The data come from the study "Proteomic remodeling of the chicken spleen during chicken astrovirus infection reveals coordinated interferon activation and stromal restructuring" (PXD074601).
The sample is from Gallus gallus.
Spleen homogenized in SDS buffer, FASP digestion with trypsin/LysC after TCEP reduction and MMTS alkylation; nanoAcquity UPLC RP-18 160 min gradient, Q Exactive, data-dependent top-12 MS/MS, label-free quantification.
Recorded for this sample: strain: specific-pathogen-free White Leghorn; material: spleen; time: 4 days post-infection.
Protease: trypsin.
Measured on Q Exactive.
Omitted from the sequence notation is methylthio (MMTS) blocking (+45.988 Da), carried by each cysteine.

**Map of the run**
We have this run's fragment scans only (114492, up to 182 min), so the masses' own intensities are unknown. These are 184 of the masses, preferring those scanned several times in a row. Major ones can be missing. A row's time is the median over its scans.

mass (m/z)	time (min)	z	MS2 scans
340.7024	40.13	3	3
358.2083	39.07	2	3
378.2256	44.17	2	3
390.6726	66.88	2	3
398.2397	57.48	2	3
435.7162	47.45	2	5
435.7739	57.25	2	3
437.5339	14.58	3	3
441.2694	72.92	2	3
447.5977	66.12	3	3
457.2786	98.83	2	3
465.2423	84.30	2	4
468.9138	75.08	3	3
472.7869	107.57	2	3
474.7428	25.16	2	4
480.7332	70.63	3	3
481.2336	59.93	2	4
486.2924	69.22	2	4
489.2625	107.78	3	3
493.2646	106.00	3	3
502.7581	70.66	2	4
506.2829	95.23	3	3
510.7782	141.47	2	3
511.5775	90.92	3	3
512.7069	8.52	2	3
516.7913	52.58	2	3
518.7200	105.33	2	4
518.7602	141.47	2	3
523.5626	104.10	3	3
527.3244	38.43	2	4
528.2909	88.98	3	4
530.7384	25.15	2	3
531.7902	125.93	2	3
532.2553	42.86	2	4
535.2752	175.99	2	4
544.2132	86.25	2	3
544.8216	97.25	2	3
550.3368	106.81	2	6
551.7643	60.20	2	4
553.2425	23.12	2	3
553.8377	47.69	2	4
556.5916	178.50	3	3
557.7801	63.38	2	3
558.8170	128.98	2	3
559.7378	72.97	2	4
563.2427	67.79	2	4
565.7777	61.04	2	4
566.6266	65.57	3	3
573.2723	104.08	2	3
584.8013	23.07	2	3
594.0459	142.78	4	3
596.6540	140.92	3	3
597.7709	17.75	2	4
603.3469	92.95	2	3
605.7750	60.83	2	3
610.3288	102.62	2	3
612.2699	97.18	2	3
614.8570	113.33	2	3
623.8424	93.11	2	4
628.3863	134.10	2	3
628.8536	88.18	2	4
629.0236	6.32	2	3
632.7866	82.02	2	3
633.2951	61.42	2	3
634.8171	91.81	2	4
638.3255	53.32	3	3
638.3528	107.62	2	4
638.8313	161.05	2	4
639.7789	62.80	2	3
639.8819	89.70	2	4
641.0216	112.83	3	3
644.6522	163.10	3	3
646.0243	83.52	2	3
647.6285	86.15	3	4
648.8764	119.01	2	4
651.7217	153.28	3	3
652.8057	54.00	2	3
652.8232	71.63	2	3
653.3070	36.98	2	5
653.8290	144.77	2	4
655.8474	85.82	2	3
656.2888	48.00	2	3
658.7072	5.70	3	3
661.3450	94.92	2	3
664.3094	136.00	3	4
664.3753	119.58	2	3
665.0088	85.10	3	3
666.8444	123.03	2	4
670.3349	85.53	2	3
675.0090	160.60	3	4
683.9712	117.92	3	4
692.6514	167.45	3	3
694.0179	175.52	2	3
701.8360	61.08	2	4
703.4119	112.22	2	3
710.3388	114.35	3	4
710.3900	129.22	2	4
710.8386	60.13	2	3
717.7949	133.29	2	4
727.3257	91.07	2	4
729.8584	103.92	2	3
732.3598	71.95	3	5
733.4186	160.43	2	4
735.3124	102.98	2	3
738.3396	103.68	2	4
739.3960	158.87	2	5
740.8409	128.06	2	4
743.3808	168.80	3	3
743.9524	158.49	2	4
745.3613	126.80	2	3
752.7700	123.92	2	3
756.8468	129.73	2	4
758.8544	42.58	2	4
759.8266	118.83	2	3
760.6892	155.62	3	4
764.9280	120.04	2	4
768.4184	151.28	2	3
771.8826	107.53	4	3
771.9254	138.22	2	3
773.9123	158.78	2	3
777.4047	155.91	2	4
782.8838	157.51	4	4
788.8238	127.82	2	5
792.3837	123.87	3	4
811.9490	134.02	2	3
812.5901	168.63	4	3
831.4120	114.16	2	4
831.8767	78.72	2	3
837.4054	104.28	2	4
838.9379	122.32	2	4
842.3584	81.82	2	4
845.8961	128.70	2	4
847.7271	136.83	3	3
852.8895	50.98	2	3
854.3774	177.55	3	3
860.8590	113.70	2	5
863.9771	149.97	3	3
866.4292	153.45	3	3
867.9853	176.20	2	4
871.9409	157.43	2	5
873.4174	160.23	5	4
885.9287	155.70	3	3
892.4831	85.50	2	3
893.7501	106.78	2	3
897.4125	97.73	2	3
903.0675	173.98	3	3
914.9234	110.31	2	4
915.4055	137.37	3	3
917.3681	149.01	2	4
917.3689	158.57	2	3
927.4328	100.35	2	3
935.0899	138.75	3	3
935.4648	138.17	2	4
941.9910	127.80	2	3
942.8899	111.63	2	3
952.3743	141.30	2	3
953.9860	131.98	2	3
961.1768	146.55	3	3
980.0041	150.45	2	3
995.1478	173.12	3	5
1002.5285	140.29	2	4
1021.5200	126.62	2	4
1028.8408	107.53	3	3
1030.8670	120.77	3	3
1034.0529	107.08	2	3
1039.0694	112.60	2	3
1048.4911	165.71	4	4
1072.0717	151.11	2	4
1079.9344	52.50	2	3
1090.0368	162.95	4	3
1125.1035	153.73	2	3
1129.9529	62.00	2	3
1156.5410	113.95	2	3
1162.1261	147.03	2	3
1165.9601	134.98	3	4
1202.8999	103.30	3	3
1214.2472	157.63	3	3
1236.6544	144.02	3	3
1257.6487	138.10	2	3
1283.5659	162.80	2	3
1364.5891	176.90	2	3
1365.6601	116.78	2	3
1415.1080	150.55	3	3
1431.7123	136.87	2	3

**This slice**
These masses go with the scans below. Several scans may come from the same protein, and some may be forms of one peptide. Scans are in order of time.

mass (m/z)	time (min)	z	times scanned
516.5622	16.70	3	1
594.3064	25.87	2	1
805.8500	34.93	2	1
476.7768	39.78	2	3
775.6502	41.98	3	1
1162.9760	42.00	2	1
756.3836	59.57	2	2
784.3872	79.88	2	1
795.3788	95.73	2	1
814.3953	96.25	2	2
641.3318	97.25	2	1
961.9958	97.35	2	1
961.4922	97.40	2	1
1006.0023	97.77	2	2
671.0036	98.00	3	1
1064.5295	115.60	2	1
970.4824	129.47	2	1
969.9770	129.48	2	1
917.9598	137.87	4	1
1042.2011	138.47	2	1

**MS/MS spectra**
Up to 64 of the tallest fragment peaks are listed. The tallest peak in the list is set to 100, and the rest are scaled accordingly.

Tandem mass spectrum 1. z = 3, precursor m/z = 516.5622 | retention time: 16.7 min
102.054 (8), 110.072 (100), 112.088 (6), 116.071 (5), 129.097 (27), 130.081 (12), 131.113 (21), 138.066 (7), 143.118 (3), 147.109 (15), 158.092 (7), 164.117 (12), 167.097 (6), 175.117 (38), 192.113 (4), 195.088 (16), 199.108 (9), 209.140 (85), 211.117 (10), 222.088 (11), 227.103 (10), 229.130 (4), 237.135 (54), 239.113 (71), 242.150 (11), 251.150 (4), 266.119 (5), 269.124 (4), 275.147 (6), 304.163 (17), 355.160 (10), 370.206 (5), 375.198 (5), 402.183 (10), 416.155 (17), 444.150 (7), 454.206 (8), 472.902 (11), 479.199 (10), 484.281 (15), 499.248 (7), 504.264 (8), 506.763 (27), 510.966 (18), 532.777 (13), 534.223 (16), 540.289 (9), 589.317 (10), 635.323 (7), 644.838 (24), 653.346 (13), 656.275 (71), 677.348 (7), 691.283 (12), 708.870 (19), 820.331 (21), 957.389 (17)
Annotated peaks:
m/z 102.054: imm(E)
m/z 110.072: imm(H)
m/z 112.088: imm(R-NH3)
m/z 158.092: y1-NH3
m/z 175.117: y1
m/z 199.108: int PE-CO
m/z 209.140: a2
m/z 227.103: int PE
m/z 237.135: b2
m/z 304.163: y2
m/z 355.160: int PEQ
m/z 479.199: y7 2+
m/z 534.223: y8-H2O 2+
m/z 656.275: y10 2+
m/z 691.283: y5
m/z 820.331: y6
m/z 957.389: y7
Rank 1: HVPEQHEEEEER (99%)
Protein: Lymphocyte-specific protein 1 pseudo 1 (LSP1P1, A0A8V1A0S3)

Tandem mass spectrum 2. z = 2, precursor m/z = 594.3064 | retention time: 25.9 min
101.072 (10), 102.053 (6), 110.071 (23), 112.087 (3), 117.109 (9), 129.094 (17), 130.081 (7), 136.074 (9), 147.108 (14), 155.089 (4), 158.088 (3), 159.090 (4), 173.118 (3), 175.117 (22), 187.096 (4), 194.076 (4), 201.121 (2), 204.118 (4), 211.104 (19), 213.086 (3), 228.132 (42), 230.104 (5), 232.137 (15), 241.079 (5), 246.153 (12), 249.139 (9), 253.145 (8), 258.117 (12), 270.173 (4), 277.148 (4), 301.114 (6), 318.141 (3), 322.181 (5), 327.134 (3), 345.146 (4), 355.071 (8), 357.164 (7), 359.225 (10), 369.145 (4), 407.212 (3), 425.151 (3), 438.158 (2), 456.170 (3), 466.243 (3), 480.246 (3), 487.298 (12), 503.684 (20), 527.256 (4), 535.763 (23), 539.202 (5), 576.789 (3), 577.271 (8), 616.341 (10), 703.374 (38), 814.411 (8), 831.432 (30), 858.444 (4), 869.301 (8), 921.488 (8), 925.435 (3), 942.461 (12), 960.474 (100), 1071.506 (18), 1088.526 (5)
Annotated peaks:
m/z 101.072: imm(Q)
m/z 112.087: imm(R-NH3)
m/z 175.117: y1
m/z 211.104: b2-NH3
m/z 228.132: b2
m/z 246.153: y2
m/z 407.212: y7-H2O 2+
m/z 487.298: y4
m/z 535.763: y9-H2O 2+
m/z 616.341: y5
m/z 703.374: y6
m/z 814.411: y7-NH3
m/z 831.432: y7
m/z 925.435: b8-NH3
m/z 942.461: b8
m/z 960.474: y8
m/z 1071.506: y9-NH3
m/z 1088.526: y9
Rank 1: VQEQSEQLAR (99%)
Protein: V-type proton ATPase subunit a (TCIRG1, A0A8V0ZW59)

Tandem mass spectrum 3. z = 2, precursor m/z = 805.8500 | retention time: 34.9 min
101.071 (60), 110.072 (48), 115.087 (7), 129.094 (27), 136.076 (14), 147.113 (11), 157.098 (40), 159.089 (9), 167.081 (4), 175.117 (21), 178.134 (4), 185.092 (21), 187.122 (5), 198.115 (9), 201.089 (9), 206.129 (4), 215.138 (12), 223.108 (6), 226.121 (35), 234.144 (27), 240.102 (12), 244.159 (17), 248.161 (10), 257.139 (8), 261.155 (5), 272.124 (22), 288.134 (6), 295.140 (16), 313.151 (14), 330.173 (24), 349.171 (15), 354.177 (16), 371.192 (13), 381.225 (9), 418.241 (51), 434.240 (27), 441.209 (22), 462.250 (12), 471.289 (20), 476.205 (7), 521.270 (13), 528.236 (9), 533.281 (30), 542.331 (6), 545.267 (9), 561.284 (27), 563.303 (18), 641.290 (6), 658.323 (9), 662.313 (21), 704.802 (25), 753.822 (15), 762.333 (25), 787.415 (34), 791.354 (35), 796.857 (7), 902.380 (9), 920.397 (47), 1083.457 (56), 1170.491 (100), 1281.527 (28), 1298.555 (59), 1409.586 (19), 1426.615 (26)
Annotated peaks:
m/z 101.071: imm(Q)
m/z 136.076: imm(Y)
m/z 157.098: a2
m/z 167.081: b2-H2O
m/z 175.117: y1
m/z 185.092: b2
m/z 295.140: b3-H2O
m/z 313.151: b3
m/z 354.177: int PQQ
m/z 418.241: y4
m/z 441.209: b4
m/z 528.236: b5
m/z 662.313: y6
m/z 704.802: y12-H2O 2+
m/z 753.822: y13-NH3 2+
m/z 762.333: y13 2+
m/z 791.354: y7
m/z 902.380: y8-H2O
m/z 920.397: y8
m/z 1083.457: y9
m/z 1170.491: y10
m/z 1281.527: y11-NH3
m/z 1298.555: y11
m/z 1409.586: y12-NH3
m/z 1426.615: y12
Rank 1: SPQQSYEEEDSGVR (99%)
Protein: Lymphocyte-specific protein 1 pseudo 1 (LSP1P1, A0A8V1A0S3)

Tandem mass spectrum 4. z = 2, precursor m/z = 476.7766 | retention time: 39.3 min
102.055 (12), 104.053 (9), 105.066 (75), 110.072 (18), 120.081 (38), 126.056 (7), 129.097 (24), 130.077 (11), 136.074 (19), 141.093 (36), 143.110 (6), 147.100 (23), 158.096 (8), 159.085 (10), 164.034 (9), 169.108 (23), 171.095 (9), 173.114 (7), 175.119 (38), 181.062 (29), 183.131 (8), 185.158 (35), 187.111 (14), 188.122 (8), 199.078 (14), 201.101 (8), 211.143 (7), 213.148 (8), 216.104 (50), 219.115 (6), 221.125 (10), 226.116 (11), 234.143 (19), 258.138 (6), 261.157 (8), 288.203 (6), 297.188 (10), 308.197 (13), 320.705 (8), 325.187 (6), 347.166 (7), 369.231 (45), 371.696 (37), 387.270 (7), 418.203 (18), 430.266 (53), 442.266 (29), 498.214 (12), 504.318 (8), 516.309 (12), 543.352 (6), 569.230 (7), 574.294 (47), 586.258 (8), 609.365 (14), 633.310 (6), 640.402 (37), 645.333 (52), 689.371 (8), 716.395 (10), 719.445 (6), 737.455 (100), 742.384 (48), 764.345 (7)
Annotated peaks:
m/z 234.143: y2
m/z 308.197: int PPL
m/z 320.705: y6 2+
m/z 369.231: y7 2+
m/z 430.266: y4
m/z 504.318: int PPLPV
m/z 543.352: y5
m/z 640.402: y6
m/z 719.445: y7-H2O
m/z 737.455: y7
Rank 1: SQPPLPVSK (98%)
Protein: Lymphocyte-specific protein 1 pseudo 1 (LSP1P1, A0A8V1A0S3)
Likely co-fragmented peptide: LVPAGVAGDR (2+, m/z 477.77): y1 175.119, y3 347.166, y4 418.203, y6 574.294, y7 645.333, y8 742.384

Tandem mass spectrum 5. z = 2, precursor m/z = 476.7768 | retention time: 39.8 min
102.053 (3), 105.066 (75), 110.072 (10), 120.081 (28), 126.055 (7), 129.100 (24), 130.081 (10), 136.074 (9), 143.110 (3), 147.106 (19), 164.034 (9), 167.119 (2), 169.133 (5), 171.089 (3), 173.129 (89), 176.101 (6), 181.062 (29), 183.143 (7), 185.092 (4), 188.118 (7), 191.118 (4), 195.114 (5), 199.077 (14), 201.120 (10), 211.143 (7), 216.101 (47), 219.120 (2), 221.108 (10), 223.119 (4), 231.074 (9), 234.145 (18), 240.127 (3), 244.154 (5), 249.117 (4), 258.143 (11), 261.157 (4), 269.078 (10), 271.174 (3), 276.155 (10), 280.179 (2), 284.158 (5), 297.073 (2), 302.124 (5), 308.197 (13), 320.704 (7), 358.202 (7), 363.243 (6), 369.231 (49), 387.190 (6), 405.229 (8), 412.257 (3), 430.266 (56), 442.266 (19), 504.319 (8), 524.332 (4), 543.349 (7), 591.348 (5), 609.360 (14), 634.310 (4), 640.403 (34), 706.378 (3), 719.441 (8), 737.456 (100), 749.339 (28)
The same precursor as scan 4. Recurring here: that scan's y2, y4, y5, y6, y6 2+, y7 and y7 2+.
Annotated peaks:
m/z 234.145: y2
m/z 284.158: int PVS
m/z 308.197: int PPL
m/z 320.704: y6 2+
m/z 369.231: y7 2+
m/z 412.257: y4-H2O
m/z 430.266: y4
m/z 504.319: int PPLPV
m/z 543.349: y5
m/z 591.348: int PPLPVS
m/z 640.403: y6
m/z 719.441: y7-H2O
m/z 737.456: y7
Rank 1: SQPPLPVSK (99%)
Protein: Lymphocyte-specific protein 1 pseudo 1 (LSP1P1, A0A8V1A0S3)

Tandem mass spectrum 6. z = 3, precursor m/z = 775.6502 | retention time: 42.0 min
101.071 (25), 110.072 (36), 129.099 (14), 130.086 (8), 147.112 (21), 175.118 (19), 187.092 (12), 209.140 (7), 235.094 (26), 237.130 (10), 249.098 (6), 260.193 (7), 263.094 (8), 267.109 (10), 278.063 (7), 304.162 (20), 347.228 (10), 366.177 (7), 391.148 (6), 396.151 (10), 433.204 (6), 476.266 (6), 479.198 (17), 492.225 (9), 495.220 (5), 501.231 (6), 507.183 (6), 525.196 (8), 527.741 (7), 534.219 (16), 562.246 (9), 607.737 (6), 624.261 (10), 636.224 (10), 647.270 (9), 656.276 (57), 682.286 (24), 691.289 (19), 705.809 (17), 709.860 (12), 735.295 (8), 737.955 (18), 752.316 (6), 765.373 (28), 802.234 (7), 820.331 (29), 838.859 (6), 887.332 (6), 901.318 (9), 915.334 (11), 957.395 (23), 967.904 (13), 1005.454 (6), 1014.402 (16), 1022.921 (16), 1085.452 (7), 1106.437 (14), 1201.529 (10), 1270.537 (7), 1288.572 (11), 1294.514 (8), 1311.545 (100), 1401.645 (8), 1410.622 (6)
Compared with scan 1, this peptide measures about 777.26 Da heavier. Recurring here: that scan's y1, y2, y5, y6, y7, y7 2+ and y10 2+. Moved by the same mass: that scan's b2 to 1014.402 (b8 here).
Annotated peaks:
m/z 101.071: imm(Q)
m/z 110.072: imm(H)
m/z 175.118: y1
m/z 235.094: a2
m/z 249.098: int EH-H2O
m/z 267.109: int EH
m/z 278.063: int CQ
m/z 304.162: y2
m/z 366.177: int EHV
m/z 391.148: b3
m/z 396.151: int EEH
m/z 433.204: y3
m/z 479.198: y7 2+
m/z 495.220: int EEHV
m/z 525.196: int EEEH
m/z 534.219: y8-H2O 2+
m/z 562.246: y4
m/z 647.270: y10-H2O 2+
m/z 656.276: y10 2+
m/z 691.289: y5
m/z 705.809: y11 2+
m/z 737.955: y17 3+
m/z 820.331: y6
m/z 838.859: y13 2+
m/z 915.334: b7
m/z 957.395: y7
m/z 967.904: y15 2+
m/z 1014.402: b8
m/z 1022.921: y16-H2O 2+
m/z 1085.452: y8
m/z 1106.437: y17 2+
m/z 1294.514: y10-NH3
m/z 1311.545: y10
m/z 1410.622: y11
Rank 1: LCQEEEHVPEQHEEEEER (99%)
Protein: Lymphocyte-specific protein 1 pseudo 1 (LSP1P1, A0A8V1A0S3)

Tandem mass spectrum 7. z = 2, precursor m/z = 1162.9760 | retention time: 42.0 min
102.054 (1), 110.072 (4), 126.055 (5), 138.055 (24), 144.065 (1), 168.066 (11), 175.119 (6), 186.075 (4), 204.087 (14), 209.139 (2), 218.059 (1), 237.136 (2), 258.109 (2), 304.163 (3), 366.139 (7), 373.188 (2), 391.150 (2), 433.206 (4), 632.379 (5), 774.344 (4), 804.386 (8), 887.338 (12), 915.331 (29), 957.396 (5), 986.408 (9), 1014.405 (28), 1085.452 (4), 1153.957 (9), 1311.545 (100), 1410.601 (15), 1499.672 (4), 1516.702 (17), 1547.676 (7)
The same neutral mass as scan 6, in a different charge state and at about the same time. The peaks in common include scan 6's b8, y1, y2, y3, y7, y8, y10 and y11.
Annotated peaks:
m/z 102.054: imm(E)
m/z 110.072: imm(H)
m/z 175.119: y1
m/z 209.139: int HV-CO
m/z 237.136: int HV
m/z 258.109: int QE
m/z 304.163: y2
m/z 391.150: b3
m/z 433.206: y3
m/z 774.344: y12 2+
m/z 887.338: a7
m/z 915.331: b7
m/z 957.396: y7
m/z 986.408: a8
m/z 1014.405: b8
m/z 1085.452: y8
m/z 1153.957: p-H2O 2+
m/z 1311.545: y10
m/z 1410.601: y11
m/z 1547.676: y12
Rank 1: LCQEEEHVPEQHEEEEER (99%)
Protein: Lymphocyte-specific protein 1 pseudo 1 (LSP1P1, A0A8V1A0S3)

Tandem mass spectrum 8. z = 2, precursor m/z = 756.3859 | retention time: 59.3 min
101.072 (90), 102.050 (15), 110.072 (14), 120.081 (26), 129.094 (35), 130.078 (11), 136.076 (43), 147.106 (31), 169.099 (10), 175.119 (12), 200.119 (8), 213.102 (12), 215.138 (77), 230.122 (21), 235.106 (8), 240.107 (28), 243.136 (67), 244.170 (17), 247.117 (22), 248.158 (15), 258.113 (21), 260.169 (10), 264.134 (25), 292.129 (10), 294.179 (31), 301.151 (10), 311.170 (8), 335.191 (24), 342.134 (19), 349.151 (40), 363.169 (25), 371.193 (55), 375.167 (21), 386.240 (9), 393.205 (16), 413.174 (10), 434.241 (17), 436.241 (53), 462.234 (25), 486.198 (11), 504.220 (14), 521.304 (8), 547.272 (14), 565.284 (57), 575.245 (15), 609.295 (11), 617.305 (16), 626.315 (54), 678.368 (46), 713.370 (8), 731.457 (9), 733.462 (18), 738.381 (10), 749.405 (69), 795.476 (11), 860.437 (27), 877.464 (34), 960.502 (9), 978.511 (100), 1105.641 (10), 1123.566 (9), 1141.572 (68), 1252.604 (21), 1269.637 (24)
Annotated peaks:
m/z 101.072: imm(Q)
m/z 136.076: imm(Y)
m/z 215.138: a2
m/z 243.136: b2
m/z 248.158: y2
m/z 264.134: int QY-CO
m/z 292.129: int QY
m/z 301.151: int TQA
m/z 335.191: y3
m/z 371.193: b3
m/z 436.241: y4
m/z 547.272: y5-H2O
m/z 565.284: y5
m/z 626.315: y11-H2O 2+
m/z 678.368: y6
m/z 749.405: y7
m/z 860.437: y8-NH3
m/z 877.464: y8
m/z 960.502: y9-H2O
m/z 978.511: y9
m/z 1123.566: y10-H2O
m/z 1141.572: y10
m/z 1252.604: y11-NH3
m/z 1269.637: y11
Rank 1: LEQYTQAIETSTK (99%)
Protein: Lymphocyte-specific protein 1 pseudo 1 (LSP1P1, A0A8V1A0S3)

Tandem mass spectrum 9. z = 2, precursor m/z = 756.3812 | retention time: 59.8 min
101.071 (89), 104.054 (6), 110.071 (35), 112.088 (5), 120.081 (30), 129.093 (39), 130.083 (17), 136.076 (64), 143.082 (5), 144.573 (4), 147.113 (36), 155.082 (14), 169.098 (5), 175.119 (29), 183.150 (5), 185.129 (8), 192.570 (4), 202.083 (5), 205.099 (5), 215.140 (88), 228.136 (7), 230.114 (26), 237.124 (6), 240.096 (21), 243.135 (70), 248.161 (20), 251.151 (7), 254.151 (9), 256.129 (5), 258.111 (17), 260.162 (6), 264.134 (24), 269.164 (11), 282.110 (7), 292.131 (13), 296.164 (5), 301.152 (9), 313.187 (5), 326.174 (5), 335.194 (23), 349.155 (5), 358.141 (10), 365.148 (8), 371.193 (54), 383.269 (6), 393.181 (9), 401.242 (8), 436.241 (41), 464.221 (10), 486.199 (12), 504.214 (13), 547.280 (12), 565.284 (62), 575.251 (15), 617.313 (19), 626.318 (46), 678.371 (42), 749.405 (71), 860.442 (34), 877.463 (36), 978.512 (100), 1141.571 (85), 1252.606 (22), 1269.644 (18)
The same precursor as scan 8. Shared peaks include scan 8's y4, y5, y6, y7, y8, y9, y10 and y11.
Annotated peaks:
m/z 101.071: imm(Q)
m/z 136.076: imm(Y)
m/z 147.113: y1
m/z 185.129: int AI
m/z 215.140: a2
m/z 230.114: int TQ
m/z 240.096: int EQ-H2O
m/z 243.135: b2
m/z 248.161: y2
m/z 258.111: int EQ
m/z 264.134: int QY-CO
m/z 292.131: int QY
m/z 301.152: int TQA
m/z 313.187: int QAI
m/z 335.194: y3
m/z 371.193: b3
m/z 436.241: y4
m/z 547.280: y5-H2O
m/z 565.284: y5
m/z 626.318: y11-H2O 2+
m/z 678.371: y6
m/z 749.405: y7
m/z 860.442: y8-NH3
m/z 877.463: y8
m/z 978.512: y9
m/z 1141.571: y10
m/z 1252.606: y11-NH3
m/z 1269.644: y11
Rank 1: LEQYTQAIETSTK (99%)
Protein: Lymphocyte-specific protein 1 pseudo 1 (LSP1P1, A0A8V1A0S3)

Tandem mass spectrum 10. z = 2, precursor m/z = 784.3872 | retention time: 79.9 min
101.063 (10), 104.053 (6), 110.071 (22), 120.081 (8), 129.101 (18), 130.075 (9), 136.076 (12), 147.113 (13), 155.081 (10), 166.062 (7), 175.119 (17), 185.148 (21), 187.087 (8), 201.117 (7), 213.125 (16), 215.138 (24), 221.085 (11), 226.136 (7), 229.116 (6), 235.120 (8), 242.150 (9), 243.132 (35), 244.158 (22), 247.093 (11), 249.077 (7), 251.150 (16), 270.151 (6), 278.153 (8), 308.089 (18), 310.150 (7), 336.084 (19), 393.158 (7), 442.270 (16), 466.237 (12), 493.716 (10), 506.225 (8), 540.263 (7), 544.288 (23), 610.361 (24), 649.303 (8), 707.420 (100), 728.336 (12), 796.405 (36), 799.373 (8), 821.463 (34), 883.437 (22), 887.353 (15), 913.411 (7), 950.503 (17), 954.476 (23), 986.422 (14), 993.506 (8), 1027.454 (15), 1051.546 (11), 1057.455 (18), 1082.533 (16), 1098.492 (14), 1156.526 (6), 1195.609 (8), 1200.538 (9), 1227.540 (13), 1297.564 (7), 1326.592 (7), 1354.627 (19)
Annotated peaks:
m/z 175.119: y1
m/z 442.270: y4
m/z 610.361: y6
m/z 649.303: y12 2+
m/z 707.420: y7
m/z 821.463: y8
m/z 950.503: y9
m/z 1051.546: y10
m/z 1200.538: y11
m/z 1354.627: y13
Rank 1: VLGPCTENPPAPVAR picked at isotope +1 (90%)
Protein: V-type proton ATPase subunit a (TCIRG1, A0A8V0ZW59)

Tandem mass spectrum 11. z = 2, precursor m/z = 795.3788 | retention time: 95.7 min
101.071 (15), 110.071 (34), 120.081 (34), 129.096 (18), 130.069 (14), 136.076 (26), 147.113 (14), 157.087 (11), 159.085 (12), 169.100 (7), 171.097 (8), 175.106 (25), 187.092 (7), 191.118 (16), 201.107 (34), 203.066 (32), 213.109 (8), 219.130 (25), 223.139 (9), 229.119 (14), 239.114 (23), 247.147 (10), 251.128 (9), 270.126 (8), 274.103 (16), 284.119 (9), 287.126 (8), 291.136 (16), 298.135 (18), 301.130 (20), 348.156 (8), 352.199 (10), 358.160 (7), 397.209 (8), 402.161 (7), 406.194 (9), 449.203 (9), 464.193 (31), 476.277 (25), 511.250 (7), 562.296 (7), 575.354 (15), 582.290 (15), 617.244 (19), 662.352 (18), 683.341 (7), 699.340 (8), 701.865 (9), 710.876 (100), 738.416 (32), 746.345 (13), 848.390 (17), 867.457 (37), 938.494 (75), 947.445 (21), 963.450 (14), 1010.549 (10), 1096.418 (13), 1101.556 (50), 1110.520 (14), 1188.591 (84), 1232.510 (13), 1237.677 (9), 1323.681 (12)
Annotated peaks:
m/z 101.071: imm(Q)
m/z 136.076: imm(Y)
m/z 203.066: b2
m/z 274.103: b3
m/z 402.161: b4
m/z 575.354: y5
m/z 738.416: y6
m/z 867.457: y7
m/z 938.494: y8
m/z 1101.556: y9
m/z 1188.591: y10
Rank 1: SDAQSYAEYVSTLR (99%)
Protein: Sodium/potassium-transporting ATPase subunit beta-3 (ATP1B3, P33879)

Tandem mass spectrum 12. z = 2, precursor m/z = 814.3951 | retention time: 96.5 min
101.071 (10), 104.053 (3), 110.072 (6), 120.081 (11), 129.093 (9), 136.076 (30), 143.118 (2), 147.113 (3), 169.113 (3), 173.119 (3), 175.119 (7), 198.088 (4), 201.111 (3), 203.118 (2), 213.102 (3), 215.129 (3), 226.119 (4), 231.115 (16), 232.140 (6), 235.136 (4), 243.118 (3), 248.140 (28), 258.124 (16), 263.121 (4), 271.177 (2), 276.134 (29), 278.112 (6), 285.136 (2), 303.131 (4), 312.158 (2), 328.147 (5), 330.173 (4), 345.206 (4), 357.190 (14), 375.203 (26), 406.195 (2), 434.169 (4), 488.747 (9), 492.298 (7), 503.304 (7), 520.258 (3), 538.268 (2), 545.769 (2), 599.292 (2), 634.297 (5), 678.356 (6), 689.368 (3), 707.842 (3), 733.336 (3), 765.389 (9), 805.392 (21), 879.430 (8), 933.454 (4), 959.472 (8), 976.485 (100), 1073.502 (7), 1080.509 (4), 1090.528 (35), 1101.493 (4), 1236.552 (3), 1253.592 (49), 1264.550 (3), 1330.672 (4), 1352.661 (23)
Annotated peaks:
m/z 101.071: a1
m/z 120.081: imm(F)
m/z 136.076: imm(Y)
m/z 175.119: y1
m/z 232.140: y2
m/z 248.140: a2
m/z 258.124: b2-H2O
m/z 276.134: b2
m/z 278.112: int YN
m/z 357.190: b3-H2O
m/z 375.203: b3
m/z 488.747: y9 2+
m/z 492.298: y4
m/z 520.258: b4-H2O
m/z 538.268: b4
m/z 545.769: y10 2+
m/z 634.297: b5-H2O
m/z 678.356: y6
m/z 765.389: y7
m/z 805.392: p-H2O 2+
m/z 879.430: y8
m/z 976.485: y9
m/z 1073.502: y10-NH3
m/z 1090.528: y10
m/z 1253.592: y11
m/z 1352.661: y12
Rank 1: QFVYNPNSGEFLGR (99%)
Protein: Sodium/potassium-transporting ATPase subunit beta-3 (ATP1B3, P33879)

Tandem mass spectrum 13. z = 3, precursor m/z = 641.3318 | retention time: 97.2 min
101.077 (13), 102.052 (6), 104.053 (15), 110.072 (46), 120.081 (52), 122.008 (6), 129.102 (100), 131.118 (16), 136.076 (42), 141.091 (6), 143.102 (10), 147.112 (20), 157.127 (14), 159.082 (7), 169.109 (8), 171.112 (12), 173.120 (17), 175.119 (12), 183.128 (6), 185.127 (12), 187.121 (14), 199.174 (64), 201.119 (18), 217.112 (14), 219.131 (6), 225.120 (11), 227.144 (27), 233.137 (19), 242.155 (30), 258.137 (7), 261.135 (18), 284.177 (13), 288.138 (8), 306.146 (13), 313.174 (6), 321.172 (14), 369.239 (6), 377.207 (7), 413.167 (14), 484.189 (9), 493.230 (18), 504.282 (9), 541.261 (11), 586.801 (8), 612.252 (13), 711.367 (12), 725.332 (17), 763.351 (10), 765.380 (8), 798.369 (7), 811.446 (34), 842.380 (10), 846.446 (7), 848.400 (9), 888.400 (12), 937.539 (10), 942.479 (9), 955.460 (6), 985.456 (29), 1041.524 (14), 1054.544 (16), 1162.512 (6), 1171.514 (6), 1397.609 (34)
Annotated peaks:
m/z 129.102: y1-H2O
m/z 136.076: imm(Y)
m/z 147.112: y1
m/z 413.167: int PEGE
m/z 484.189: y4
m/z 493.230: y8 2+
m/z 612.252: y5
m/z 725.332: y6
m/z 763.351: y13 2+
m/z 848.400: y15 2+
m/z 888.400: y7
m/z 937.539: b9
m/z 985.456: y8
m/z 1171.514: y10
m/z 1397.609: y12
Rank 1: IIGLKPEGEPYIQCTSK (99%)
Protein: Sodium/potassium-transporting ATPase subunit beta-3 (ATP1B3, P33879)

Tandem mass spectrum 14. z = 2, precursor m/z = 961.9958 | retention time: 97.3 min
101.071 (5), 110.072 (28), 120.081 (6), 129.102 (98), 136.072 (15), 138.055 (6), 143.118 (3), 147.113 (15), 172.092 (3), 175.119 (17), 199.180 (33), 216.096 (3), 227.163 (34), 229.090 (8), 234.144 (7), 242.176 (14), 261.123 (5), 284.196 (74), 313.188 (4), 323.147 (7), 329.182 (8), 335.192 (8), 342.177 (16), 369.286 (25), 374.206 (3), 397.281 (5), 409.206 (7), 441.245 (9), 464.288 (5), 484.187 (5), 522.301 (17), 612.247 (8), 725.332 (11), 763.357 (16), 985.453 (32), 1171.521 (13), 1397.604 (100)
Annotated peaks:
m/z 101.071: imm(Q)
m/z 129.102: y1-H2O
m/z 147.113: y1
m/z 199.180: a2
m/z 234.144: y2
m/z 261.123: int PY
m/z 284.196: b3
m/z 335.192: y3
m/z 369.286: a4
m/z 374.206: int PYI
m/z 397.281: b4
m/z 484.187: y4
m/z 612.247: y5
m/z 725.332: y6
m/z 763.357: y13 2+
m/z 985.453: y8
m/z 1171.521: y10
m/z 1397.604: y12
Rank 1: IIGLKPEGEPYIQCTSK picked at isotope +1 (99%)
Protein: Sodium/potassium-transporting ATPase subunit beta-3 (ATP1B3, P33879)

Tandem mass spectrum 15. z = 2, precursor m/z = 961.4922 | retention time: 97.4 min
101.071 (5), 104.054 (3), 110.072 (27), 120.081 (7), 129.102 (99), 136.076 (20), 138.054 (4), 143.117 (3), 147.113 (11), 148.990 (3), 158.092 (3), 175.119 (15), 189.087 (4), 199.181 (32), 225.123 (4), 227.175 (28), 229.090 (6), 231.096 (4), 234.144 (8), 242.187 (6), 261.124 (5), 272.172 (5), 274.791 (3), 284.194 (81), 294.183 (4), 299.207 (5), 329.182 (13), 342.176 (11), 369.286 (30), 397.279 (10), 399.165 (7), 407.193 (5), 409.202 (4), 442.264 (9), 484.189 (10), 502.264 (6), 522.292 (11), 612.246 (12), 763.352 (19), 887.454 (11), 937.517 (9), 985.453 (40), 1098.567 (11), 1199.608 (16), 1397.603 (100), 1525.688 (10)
Same neutral mass as scan 13, at another charge and at about the same time. The peaks in common include that scan's y1, y4, y5, y8, y12 and y13 2+.
Annotated peaks:
m/z 101.071: imm(Q)
m/z 129.102: y1-H2O
m/z 136.076: imm(Y)
m/z 147.113: y1
m/z 189.087: int TS
m/z 199.181: a2
m/z 227.175: b2
m/z 234.144: y2
m/z 242.187: int LK
m/z 261.124: int PY
m/z 284.194: b3
m/z 299.207: int GLK
m/z 369.286: a4
m/z 397.279: b4
m/z 484.189: y4
m/z 502.264: int PYIQ
m/z 612.246: y5
m/z 763.352: y13 2+
m/z 985.453: y8
m/z 1397.603: y12
m/z 1525.688: y13
Rank 1: IIGLKPEGEPYIQCTSK (99%)
Protein: Sodium/potassium-transporting ATPase subunit beta-3 (ATP1B3, P33879)

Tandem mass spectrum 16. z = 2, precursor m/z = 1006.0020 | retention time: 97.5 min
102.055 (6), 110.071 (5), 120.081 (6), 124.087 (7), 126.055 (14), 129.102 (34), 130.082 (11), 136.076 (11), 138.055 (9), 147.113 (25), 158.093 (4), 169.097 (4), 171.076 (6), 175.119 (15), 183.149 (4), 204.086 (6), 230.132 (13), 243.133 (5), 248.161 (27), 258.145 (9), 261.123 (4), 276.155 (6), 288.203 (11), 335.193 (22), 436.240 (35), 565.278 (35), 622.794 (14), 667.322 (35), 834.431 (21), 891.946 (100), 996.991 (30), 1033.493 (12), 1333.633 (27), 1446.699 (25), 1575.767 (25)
Relative to scan 8, this peptide measures about 499.23 Da heavier. Shared peaks include scan 8's y2, y3, y4 and y5.
Annotated peaks:
m/z 102.055: imm(E)
m/z 129.102: y1-H2O
m/z 136.076: imm(Y)
m/z 147.113: y1
m/z 243.133: int LE
m/z 248.161: y2
m/z 335.193: y3
m/z 436.240: y4
m/z 565.278: y5
m/z 622.794: b10-H2O 2+
m/z 667.322: b11 2+
m/z 834.431: y14 2+
m/z 891.946: y15 2+
m/z 996.991: p-H2O 2+
m/z 1033.493: b8
m/z 1333.633: b11
m/z 1575.767: b13
Rank 1: IDDRLEQYTQAIETSTK (99%)
Protein: Lymphocyte-specific protein 1 pseudo 1 (LSP1P1, A0A8V1A0S3)

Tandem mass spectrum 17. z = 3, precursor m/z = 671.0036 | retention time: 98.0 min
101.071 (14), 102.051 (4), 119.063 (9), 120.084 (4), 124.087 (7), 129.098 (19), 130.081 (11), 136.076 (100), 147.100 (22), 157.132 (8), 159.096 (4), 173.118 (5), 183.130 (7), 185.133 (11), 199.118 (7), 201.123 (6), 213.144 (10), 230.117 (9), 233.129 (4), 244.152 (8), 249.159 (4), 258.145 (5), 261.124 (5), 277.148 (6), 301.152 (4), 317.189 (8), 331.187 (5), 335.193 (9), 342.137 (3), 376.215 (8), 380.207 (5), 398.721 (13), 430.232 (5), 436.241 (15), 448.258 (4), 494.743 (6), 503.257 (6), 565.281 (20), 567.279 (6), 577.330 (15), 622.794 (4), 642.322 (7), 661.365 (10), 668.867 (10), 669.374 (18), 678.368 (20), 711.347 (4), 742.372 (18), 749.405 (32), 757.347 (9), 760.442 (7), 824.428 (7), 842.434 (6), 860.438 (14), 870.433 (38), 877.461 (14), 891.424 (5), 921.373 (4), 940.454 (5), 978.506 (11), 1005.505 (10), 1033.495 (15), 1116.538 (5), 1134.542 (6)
The same neutral mass as scan 16, at another charge and at about the same time. The peaks in common include scan 16's b8, y3, y4 and y5.
Annotated peaks:
m/z 101.071: imm(Q)
m/z 136.076: imm(Y)
m/z 159.096: y3-H2O 2+
m/z 201.123: a2
m/z 301.152: int TQA
m/z 335.193: y3
m/z 430.232: y8-H2O 2+
m/z 436.241: y4
m/z 565.281: y5
m/z 622.794: b10-H2O 2+
m/z 678.368: y6
m/z 742.372: b6
m/z 749.405: y7
m/z 842.434: a7
m/z 860.438: y8-NH3
m/z 870.433: b7
m/z 877.461: y8
m/z 940.454: y16-H2O 2+
m/z 978.506: y9
m/z 1005.505: a8
m/z 1033.495: b8
m/z 1116.538: b9-H2O
m/z 1134.542: b9
Rank 1: IDDRLEQYTQAIETSTK (99%)
Protein: Lymphocyte-specific protein 1 pseudo 1 (LSP1P1, A0A8V1A0S3)

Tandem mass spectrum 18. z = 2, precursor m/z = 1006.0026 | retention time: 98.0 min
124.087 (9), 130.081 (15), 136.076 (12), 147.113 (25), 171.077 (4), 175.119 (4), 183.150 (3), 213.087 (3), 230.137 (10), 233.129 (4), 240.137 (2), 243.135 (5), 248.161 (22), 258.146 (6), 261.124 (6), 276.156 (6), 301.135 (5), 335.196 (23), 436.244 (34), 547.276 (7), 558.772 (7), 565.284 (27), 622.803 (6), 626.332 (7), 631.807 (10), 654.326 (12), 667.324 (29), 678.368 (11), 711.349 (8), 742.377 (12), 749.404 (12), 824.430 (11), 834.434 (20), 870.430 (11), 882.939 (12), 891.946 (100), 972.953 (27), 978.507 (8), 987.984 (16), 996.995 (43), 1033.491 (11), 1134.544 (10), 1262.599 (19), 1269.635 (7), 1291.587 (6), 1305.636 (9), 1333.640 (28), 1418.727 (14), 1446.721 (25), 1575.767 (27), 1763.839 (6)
Same precursor as scan 16. Shared peaks include that scan's b13, y1, y2, y3, y4, y5, y14 2+ and y15 2+.
Annotated peaks:
m/z 136.076: imm(Y)
m/z 147.113: y1
m/z 243.135: int LE
m/z 248.161: y2
m/z 335.196: y3
m/z 436.244: y4
m/z 547.276: y5-H2O
m/z 558.772: b9-H2O 2+
m/z 565.284: y5
m/z 622.803: b10-H2O 2+
m/z 631.807: b10 2+
m/z 667.324: b11 2+
m/z 678.368: y6
m/z 742.377: b6
m/z 749.404: y7
m/z 834.434: y14 2+
m/z 870.430: b7
m/z 882.939: y15-H2O 2+
m/z 891.946: y15 2+
m/z 978.507: y9
m/z 996.995: p-H2O 2+
m/z 1033.491: b8
m/z 1134.544: b9
m/z 1262.599: b10
m/z 1269.635: y11
m/z 1333.640: b11
m/z 1418.727: a12
m/z 1446.721: b12
m/z 1575.767: b13
m/z 1763.839: b15
Rank 1: IDDRLEQYTQAIETSTK (99%)
Protein: Lymphocyte-specific protein 1 pseudo 1 (LSP1P1, A0A8V1A0S3)

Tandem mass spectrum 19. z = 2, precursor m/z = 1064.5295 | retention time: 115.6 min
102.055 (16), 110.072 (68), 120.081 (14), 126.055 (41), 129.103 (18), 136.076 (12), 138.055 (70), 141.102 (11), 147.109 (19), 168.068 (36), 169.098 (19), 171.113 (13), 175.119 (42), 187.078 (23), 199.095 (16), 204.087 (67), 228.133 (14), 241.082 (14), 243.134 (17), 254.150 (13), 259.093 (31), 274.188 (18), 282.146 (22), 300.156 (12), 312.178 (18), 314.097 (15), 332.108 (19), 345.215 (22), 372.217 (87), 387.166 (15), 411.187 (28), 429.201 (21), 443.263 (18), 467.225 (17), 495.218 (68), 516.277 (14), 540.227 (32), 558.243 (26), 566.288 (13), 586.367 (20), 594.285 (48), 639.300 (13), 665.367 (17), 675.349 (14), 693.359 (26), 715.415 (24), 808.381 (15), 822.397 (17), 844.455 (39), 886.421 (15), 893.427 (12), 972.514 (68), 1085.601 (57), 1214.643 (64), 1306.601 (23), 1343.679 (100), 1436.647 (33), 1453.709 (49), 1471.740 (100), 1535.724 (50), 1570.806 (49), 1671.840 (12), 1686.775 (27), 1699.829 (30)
Annotated peaks:
m/z 102.055: a1
m/z 171.113: int GL
m/z 175.119: y1
m/z 228.133: int VQ
m/z 241.082: int EE-H2O
m/z 243.134: int LE
m/z 259.093: int EE
m/z 274.188: y2
m/z 282.146: b3-H2O
m/z 300.156: b3
m/z 411.187: b4-H2O
m/z 429.201: b4
m/z 540.227: b5-H2O
m/z 558.243: b5
m/z 586.367: y5
m/z 639.300: b6-H2O
m/z 715.415: y6
m/z 844.455: y7
m/z 972.514: y8
m/z 1085.601: y9
m/z 1214.643: y10
m/z 1343.679: y11
m/z 1471.740: y12
m/z 1570.806: y13
m/z 1699.829: y14
Rank 1: EGLEEVQEEIQEENVVVR (90%)
Protein: Lymphocyte-specific protein 1 pseudo 1 (LSP1P1, A0A8V1A0S3)

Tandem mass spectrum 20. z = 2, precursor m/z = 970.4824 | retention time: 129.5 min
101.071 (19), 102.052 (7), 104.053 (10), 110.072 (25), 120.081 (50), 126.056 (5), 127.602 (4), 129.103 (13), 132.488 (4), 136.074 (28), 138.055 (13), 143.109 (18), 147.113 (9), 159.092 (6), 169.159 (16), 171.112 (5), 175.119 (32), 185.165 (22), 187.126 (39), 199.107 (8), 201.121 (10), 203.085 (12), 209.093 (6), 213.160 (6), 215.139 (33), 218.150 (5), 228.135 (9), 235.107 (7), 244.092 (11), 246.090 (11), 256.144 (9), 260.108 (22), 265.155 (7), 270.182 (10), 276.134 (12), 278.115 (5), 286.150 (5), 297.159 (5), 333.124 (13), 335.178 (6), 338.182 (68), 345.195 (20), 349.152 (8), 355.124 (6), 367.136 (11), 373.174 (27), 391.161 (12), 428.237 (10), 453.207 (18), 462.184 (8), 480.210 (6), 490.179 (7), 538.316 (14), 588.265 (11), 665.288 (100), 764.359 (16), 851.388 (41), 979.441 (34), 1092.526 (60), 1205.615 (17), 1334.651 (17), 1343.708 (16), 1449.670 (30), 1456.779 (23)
Annotated peaks:
m/z 101.071: imm(Q)
m/z 120.081: imm(F)
m/z 136.074: imm(Y)
m/z 175.119: y1
m/z 215.139: b2
m/z 244.092: int QD
m/z 276.134: int FQ
m/z 338.182: y2
m/z 391.161: int FQD
m/z 453.207: y3
m/z 588.265: b5-NH3
m/z 665.288: y5
m/z 764.359: y6
m/z 851.388: y7
m/z 979.441: y8
m/z 1092.526: y9
m/z 1205.615: y10
m/z 1334.651: y11
m/z 1449.670: y12
Rank 1: TLFQDEILQSVPDDYR picked at isotope +1 (99%)
Protein: LLGL scribble cell polarity complex component 1 (LLGL1, A0A8V0Z340)

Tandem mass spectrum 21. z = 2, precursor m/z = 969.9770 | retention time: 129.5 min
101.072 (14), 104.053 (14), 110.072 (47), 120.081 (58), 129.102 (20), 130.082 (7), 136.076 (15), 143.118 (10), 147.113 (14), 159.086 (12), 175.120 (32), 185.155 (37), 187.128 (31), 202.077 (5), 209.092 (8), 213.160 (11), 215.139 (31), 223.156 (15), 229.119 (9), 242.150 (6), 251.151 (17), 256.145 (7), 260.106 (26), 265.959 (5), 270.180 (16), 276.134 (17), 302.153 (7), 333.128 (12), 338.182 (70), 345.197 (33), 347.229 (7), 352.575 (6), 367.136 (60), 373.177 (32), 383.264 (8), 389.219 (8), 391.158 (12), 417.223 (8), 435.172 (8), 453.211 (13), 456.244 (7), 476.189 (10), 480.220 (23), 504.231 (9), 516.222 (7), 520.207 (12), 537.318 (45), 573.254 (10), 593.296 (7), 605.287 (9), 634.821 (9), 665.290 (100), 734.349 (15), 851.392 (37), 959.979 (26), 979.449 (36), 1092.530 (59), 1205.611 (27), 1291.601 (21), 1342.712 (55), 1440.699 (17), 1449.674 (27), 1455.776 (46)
Annotated peaks:
m/z 101.072: imm(Q)
m/z 120.081: imm(F)
m/z 136.076: imm(Y)
m/z 175.120: y1
m/z 215.139: b2
m/z 338.182: y2
m/z 389.219: int LFQ
m/z 391.158: int FQD
m/z 453.211: y3
m/z 520.207: int FQDE
m/z 605.287: b5
m/z 665.290: y5
m/z 734.349: b6
m/z 851.392: y7
m/z 979.449: y8
m/z 1092.530: y9
m/z 1205.611: y10
m/z 1449.674: y12
Rank 1: TLFQDEILQSVPDDYR (99%)
Protein: LLGL scribble cell polarity complex component 1 (LLGL1, A0A8V0Z340)

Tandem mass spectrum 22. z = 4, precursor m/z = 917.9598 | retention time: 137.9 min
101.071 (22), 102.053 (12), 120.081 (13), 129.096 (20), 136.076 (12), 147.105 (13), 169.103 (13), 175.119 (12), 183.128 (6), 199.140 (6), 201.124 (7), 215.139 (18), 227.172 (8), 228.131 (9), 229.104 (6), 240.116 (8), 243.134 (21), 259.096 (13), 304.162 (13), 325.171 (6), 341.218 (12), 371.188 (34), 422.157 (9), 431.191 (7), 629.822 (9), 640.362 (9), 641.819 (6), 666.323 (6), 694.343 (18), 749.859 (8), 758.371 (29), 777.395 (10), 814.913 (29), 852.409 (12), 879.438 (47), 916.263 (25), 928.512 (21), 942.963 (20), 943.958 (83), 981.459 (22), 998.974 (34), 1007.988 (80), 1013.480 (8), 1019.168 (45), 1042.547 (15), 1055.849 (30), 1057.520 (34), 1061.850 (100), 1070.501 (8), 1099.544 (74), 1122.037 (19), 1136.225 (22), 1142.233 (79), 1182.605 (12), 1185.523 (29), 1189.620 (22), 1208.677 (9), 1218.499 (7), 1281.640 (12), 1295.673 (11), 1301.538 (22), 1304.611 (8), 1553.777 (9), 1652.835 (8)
Annotated peaks:
m/z 101.071: imm(Q)
m/z 175.119: y1
m/z 215.139: a2
m/z 240.116: y5 3+
m/z 243.134: b2
m/z 304.162: y2
m/z 371.188: b3
m/z 629.822: y10 2+
m/z 694.343: y11 2+
m/z 749.859: y12-NH3 2+
m/z 758.371: y12 2+
m/z 777.395: b13 2+
m/z 814.913: y13 2+
m/z 879.438: y14 2+
m/z 943.958: y15 2+
m/z 981.459: y24 3+
m/z 998.974: y16-H2O 2+
m/z 1007.988: y16 2+
m/z 1019.168: y25 3+
m/z 1057.520: y17 2+
m/z 1061.850: y26 3+
m/z 1099.544: y27 3+
m/z 1122.037: y18 2+
m/z 1142.233: y28 3+
m/z 1182.605: b10
m/z 1295.673: b11
m/z 1553.777: b13
m/z 1652.835: b14
Rank 1: LEQIQLDREGLEEVQEEIQEENVVVREEER picked at isotope +2 (99%)
Protein: Lymphocyte-specific protein 1 pseudo 1 (LSP1P1, A0A8V1A0S3)

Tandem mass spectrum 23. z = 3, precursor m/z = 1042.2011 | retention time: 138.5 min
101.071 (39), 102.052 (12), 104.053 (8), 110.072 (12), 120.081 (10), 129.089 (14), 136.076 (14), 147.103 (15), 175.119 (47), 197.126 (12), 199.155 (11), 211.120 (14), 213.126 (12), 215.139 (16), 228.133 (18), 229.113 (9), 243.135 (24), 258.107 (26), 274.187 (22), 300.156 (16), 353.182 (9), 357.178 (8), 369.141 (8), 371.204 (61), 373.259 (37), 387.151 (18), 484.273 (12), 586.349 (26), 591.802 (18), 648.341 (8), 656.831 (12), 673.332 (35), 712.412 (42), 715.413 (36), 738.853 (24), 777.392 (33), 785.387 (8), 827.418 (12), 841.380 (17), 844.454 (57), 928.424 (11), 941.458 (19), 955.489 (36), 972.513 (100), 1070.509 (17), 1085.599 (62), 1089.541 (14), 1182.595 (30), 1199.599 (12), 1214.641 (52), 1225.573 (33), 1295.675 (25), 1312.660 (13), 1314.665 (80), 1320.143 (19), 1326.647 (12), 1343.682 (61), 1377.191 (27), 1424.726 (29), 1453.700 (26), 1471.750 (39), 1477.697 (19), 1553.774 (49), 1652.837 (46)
Annotated peaks:
m/z 101.071: imm(Q)
m/z 175.119: y1
m/z 215.139: a2
m/z 228.133: int VQ
m/z 243.135: b2
m/z 258.107: int EQ
m/z 274.187: y2
m/z 300.156: int EGL
m/z 353.182: b3-H2O
m/z 357.178: int QLD
m/z 369.141: int QEE-H2O
m/z 373.259: y3
m/z 387.151: int QEE
m/z 484.273: b4
m/z 591.802: b10 2+
m/z 648.341: b11 2+
m/z 715.413: y6
m/z 777.392: b13 2+
m/z 827.418: y7-NH3
m/z 844.454: y7
m/z 955.489: b16 2+
m/z 972.513: y8
m/z 1085.599: y9
m/z 1182.595: b10
m/z 1214.641: y10
m/z 1295.675: b11
m/z 1326.647: b22 2+
m/z 1343.682: y11
m/z 1377.191: y23 2+
m/z 1424.726: b12
m/z 1453.700: y12-H2O
m/z 1471.750: y12
m/z 1553.774: b13
m/z 1652.837: b14
Rank 1: LEQIQLDREGLEEVQEEIQEENVVVR picked at isotope +1 (99%)
Protein: Lymphocyte-specific protein 1 pseudo 1 (LSP1P1, A0A8V1A0S3)

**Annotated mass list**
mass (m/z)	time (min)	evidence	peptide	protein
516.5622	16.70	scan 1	HVPEQHEEEEER	LSP1P1
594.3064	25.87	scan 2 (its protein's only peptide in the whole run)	VQEQSEQLAR	TCIRG1 (rests on one peptide)
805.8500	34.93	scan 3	SPQQSYEEEDSGVR	LSP1P1
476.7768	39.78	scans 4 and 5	SQPPLPVSK	LSP1P1
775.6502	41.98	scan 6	LCQEEEHVPEQHEEEEER	LSP1P1
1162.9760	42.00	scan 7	LCQEEEHVPEQHEEEEER	LSP1P1
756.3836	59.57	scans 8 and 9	LEQYTQAIETSTK	LSP1P1
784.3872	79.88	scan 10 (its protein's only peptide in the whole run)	VLGPCTENPPAPVAR picked at isotope +1	TCIRG1 (rests on one peptide)
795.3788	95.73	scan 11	SDAQSYAEYVSTLR	ATP1B3
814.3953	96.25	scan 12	QFVYNPNSGEFLGR	ATP1B3
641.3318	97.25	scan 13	IIGLKPEGEPYIQCTSK	ATP1B3
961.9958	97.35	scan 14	IIGLKPEGEPYIQCTSK picked at isotope +1	ATP1B3
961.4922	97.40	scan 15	IIGLKPEGEPYIQCTSK	ATP1B3
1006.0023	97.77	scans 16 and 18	IDDRLEQYTQAIETSTK	LSP1P1
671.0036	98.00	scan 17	IDDRLEQYTQAIETSTK	LSP1P1
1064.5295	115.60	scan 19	EGLEEVQEEIQEENVVVR	LSP1P1
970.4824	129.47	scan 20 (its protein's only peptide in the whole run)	TLFQDEILQSVPDDYR picked at isotope +1	LLGL1 (rests on one peptide)
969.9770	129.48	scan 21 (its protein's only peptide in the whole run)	TLFQDEILQSVPDDYR	LLGL1 (rests on one peptide)
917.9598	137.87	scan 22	LEQIQLDREGLEEVQEEIQEENVVVREEER picked at isotope +2	LSP1P1
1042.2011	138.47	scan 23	LEQIQLDREGLEEVQEEIQEENVVVR picked at isotope +1	LSP1P1

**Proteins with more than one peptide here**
- Scans 1, 3, 4, 5, 6, 7, 8, 9, 16, 17, 18, 19, 22 and 23: 9 peptides of Lymphocyte-specific protein 1 pseudo 1 (LSP1P1, A0A8V1A0S3). These scans cover residues 191-204, 210-257 and 323-348 of its 447 residues.
- Scans 2 and 10: 2 peptides of V-type proton ATPase subunit a (TCIRG1, A0A8V0ZW59). These scans cover residues 107-121 and 126-135 of its 866 residues.
- Scans 11, 12, 13, 14 and 15: 3 peptides of Sodium/potassium-transporting ATPase subunit beta-3 (ATP1B3, P33879). These scans cover residues 18-31, 98-111 and 179-195 of its 280 residues.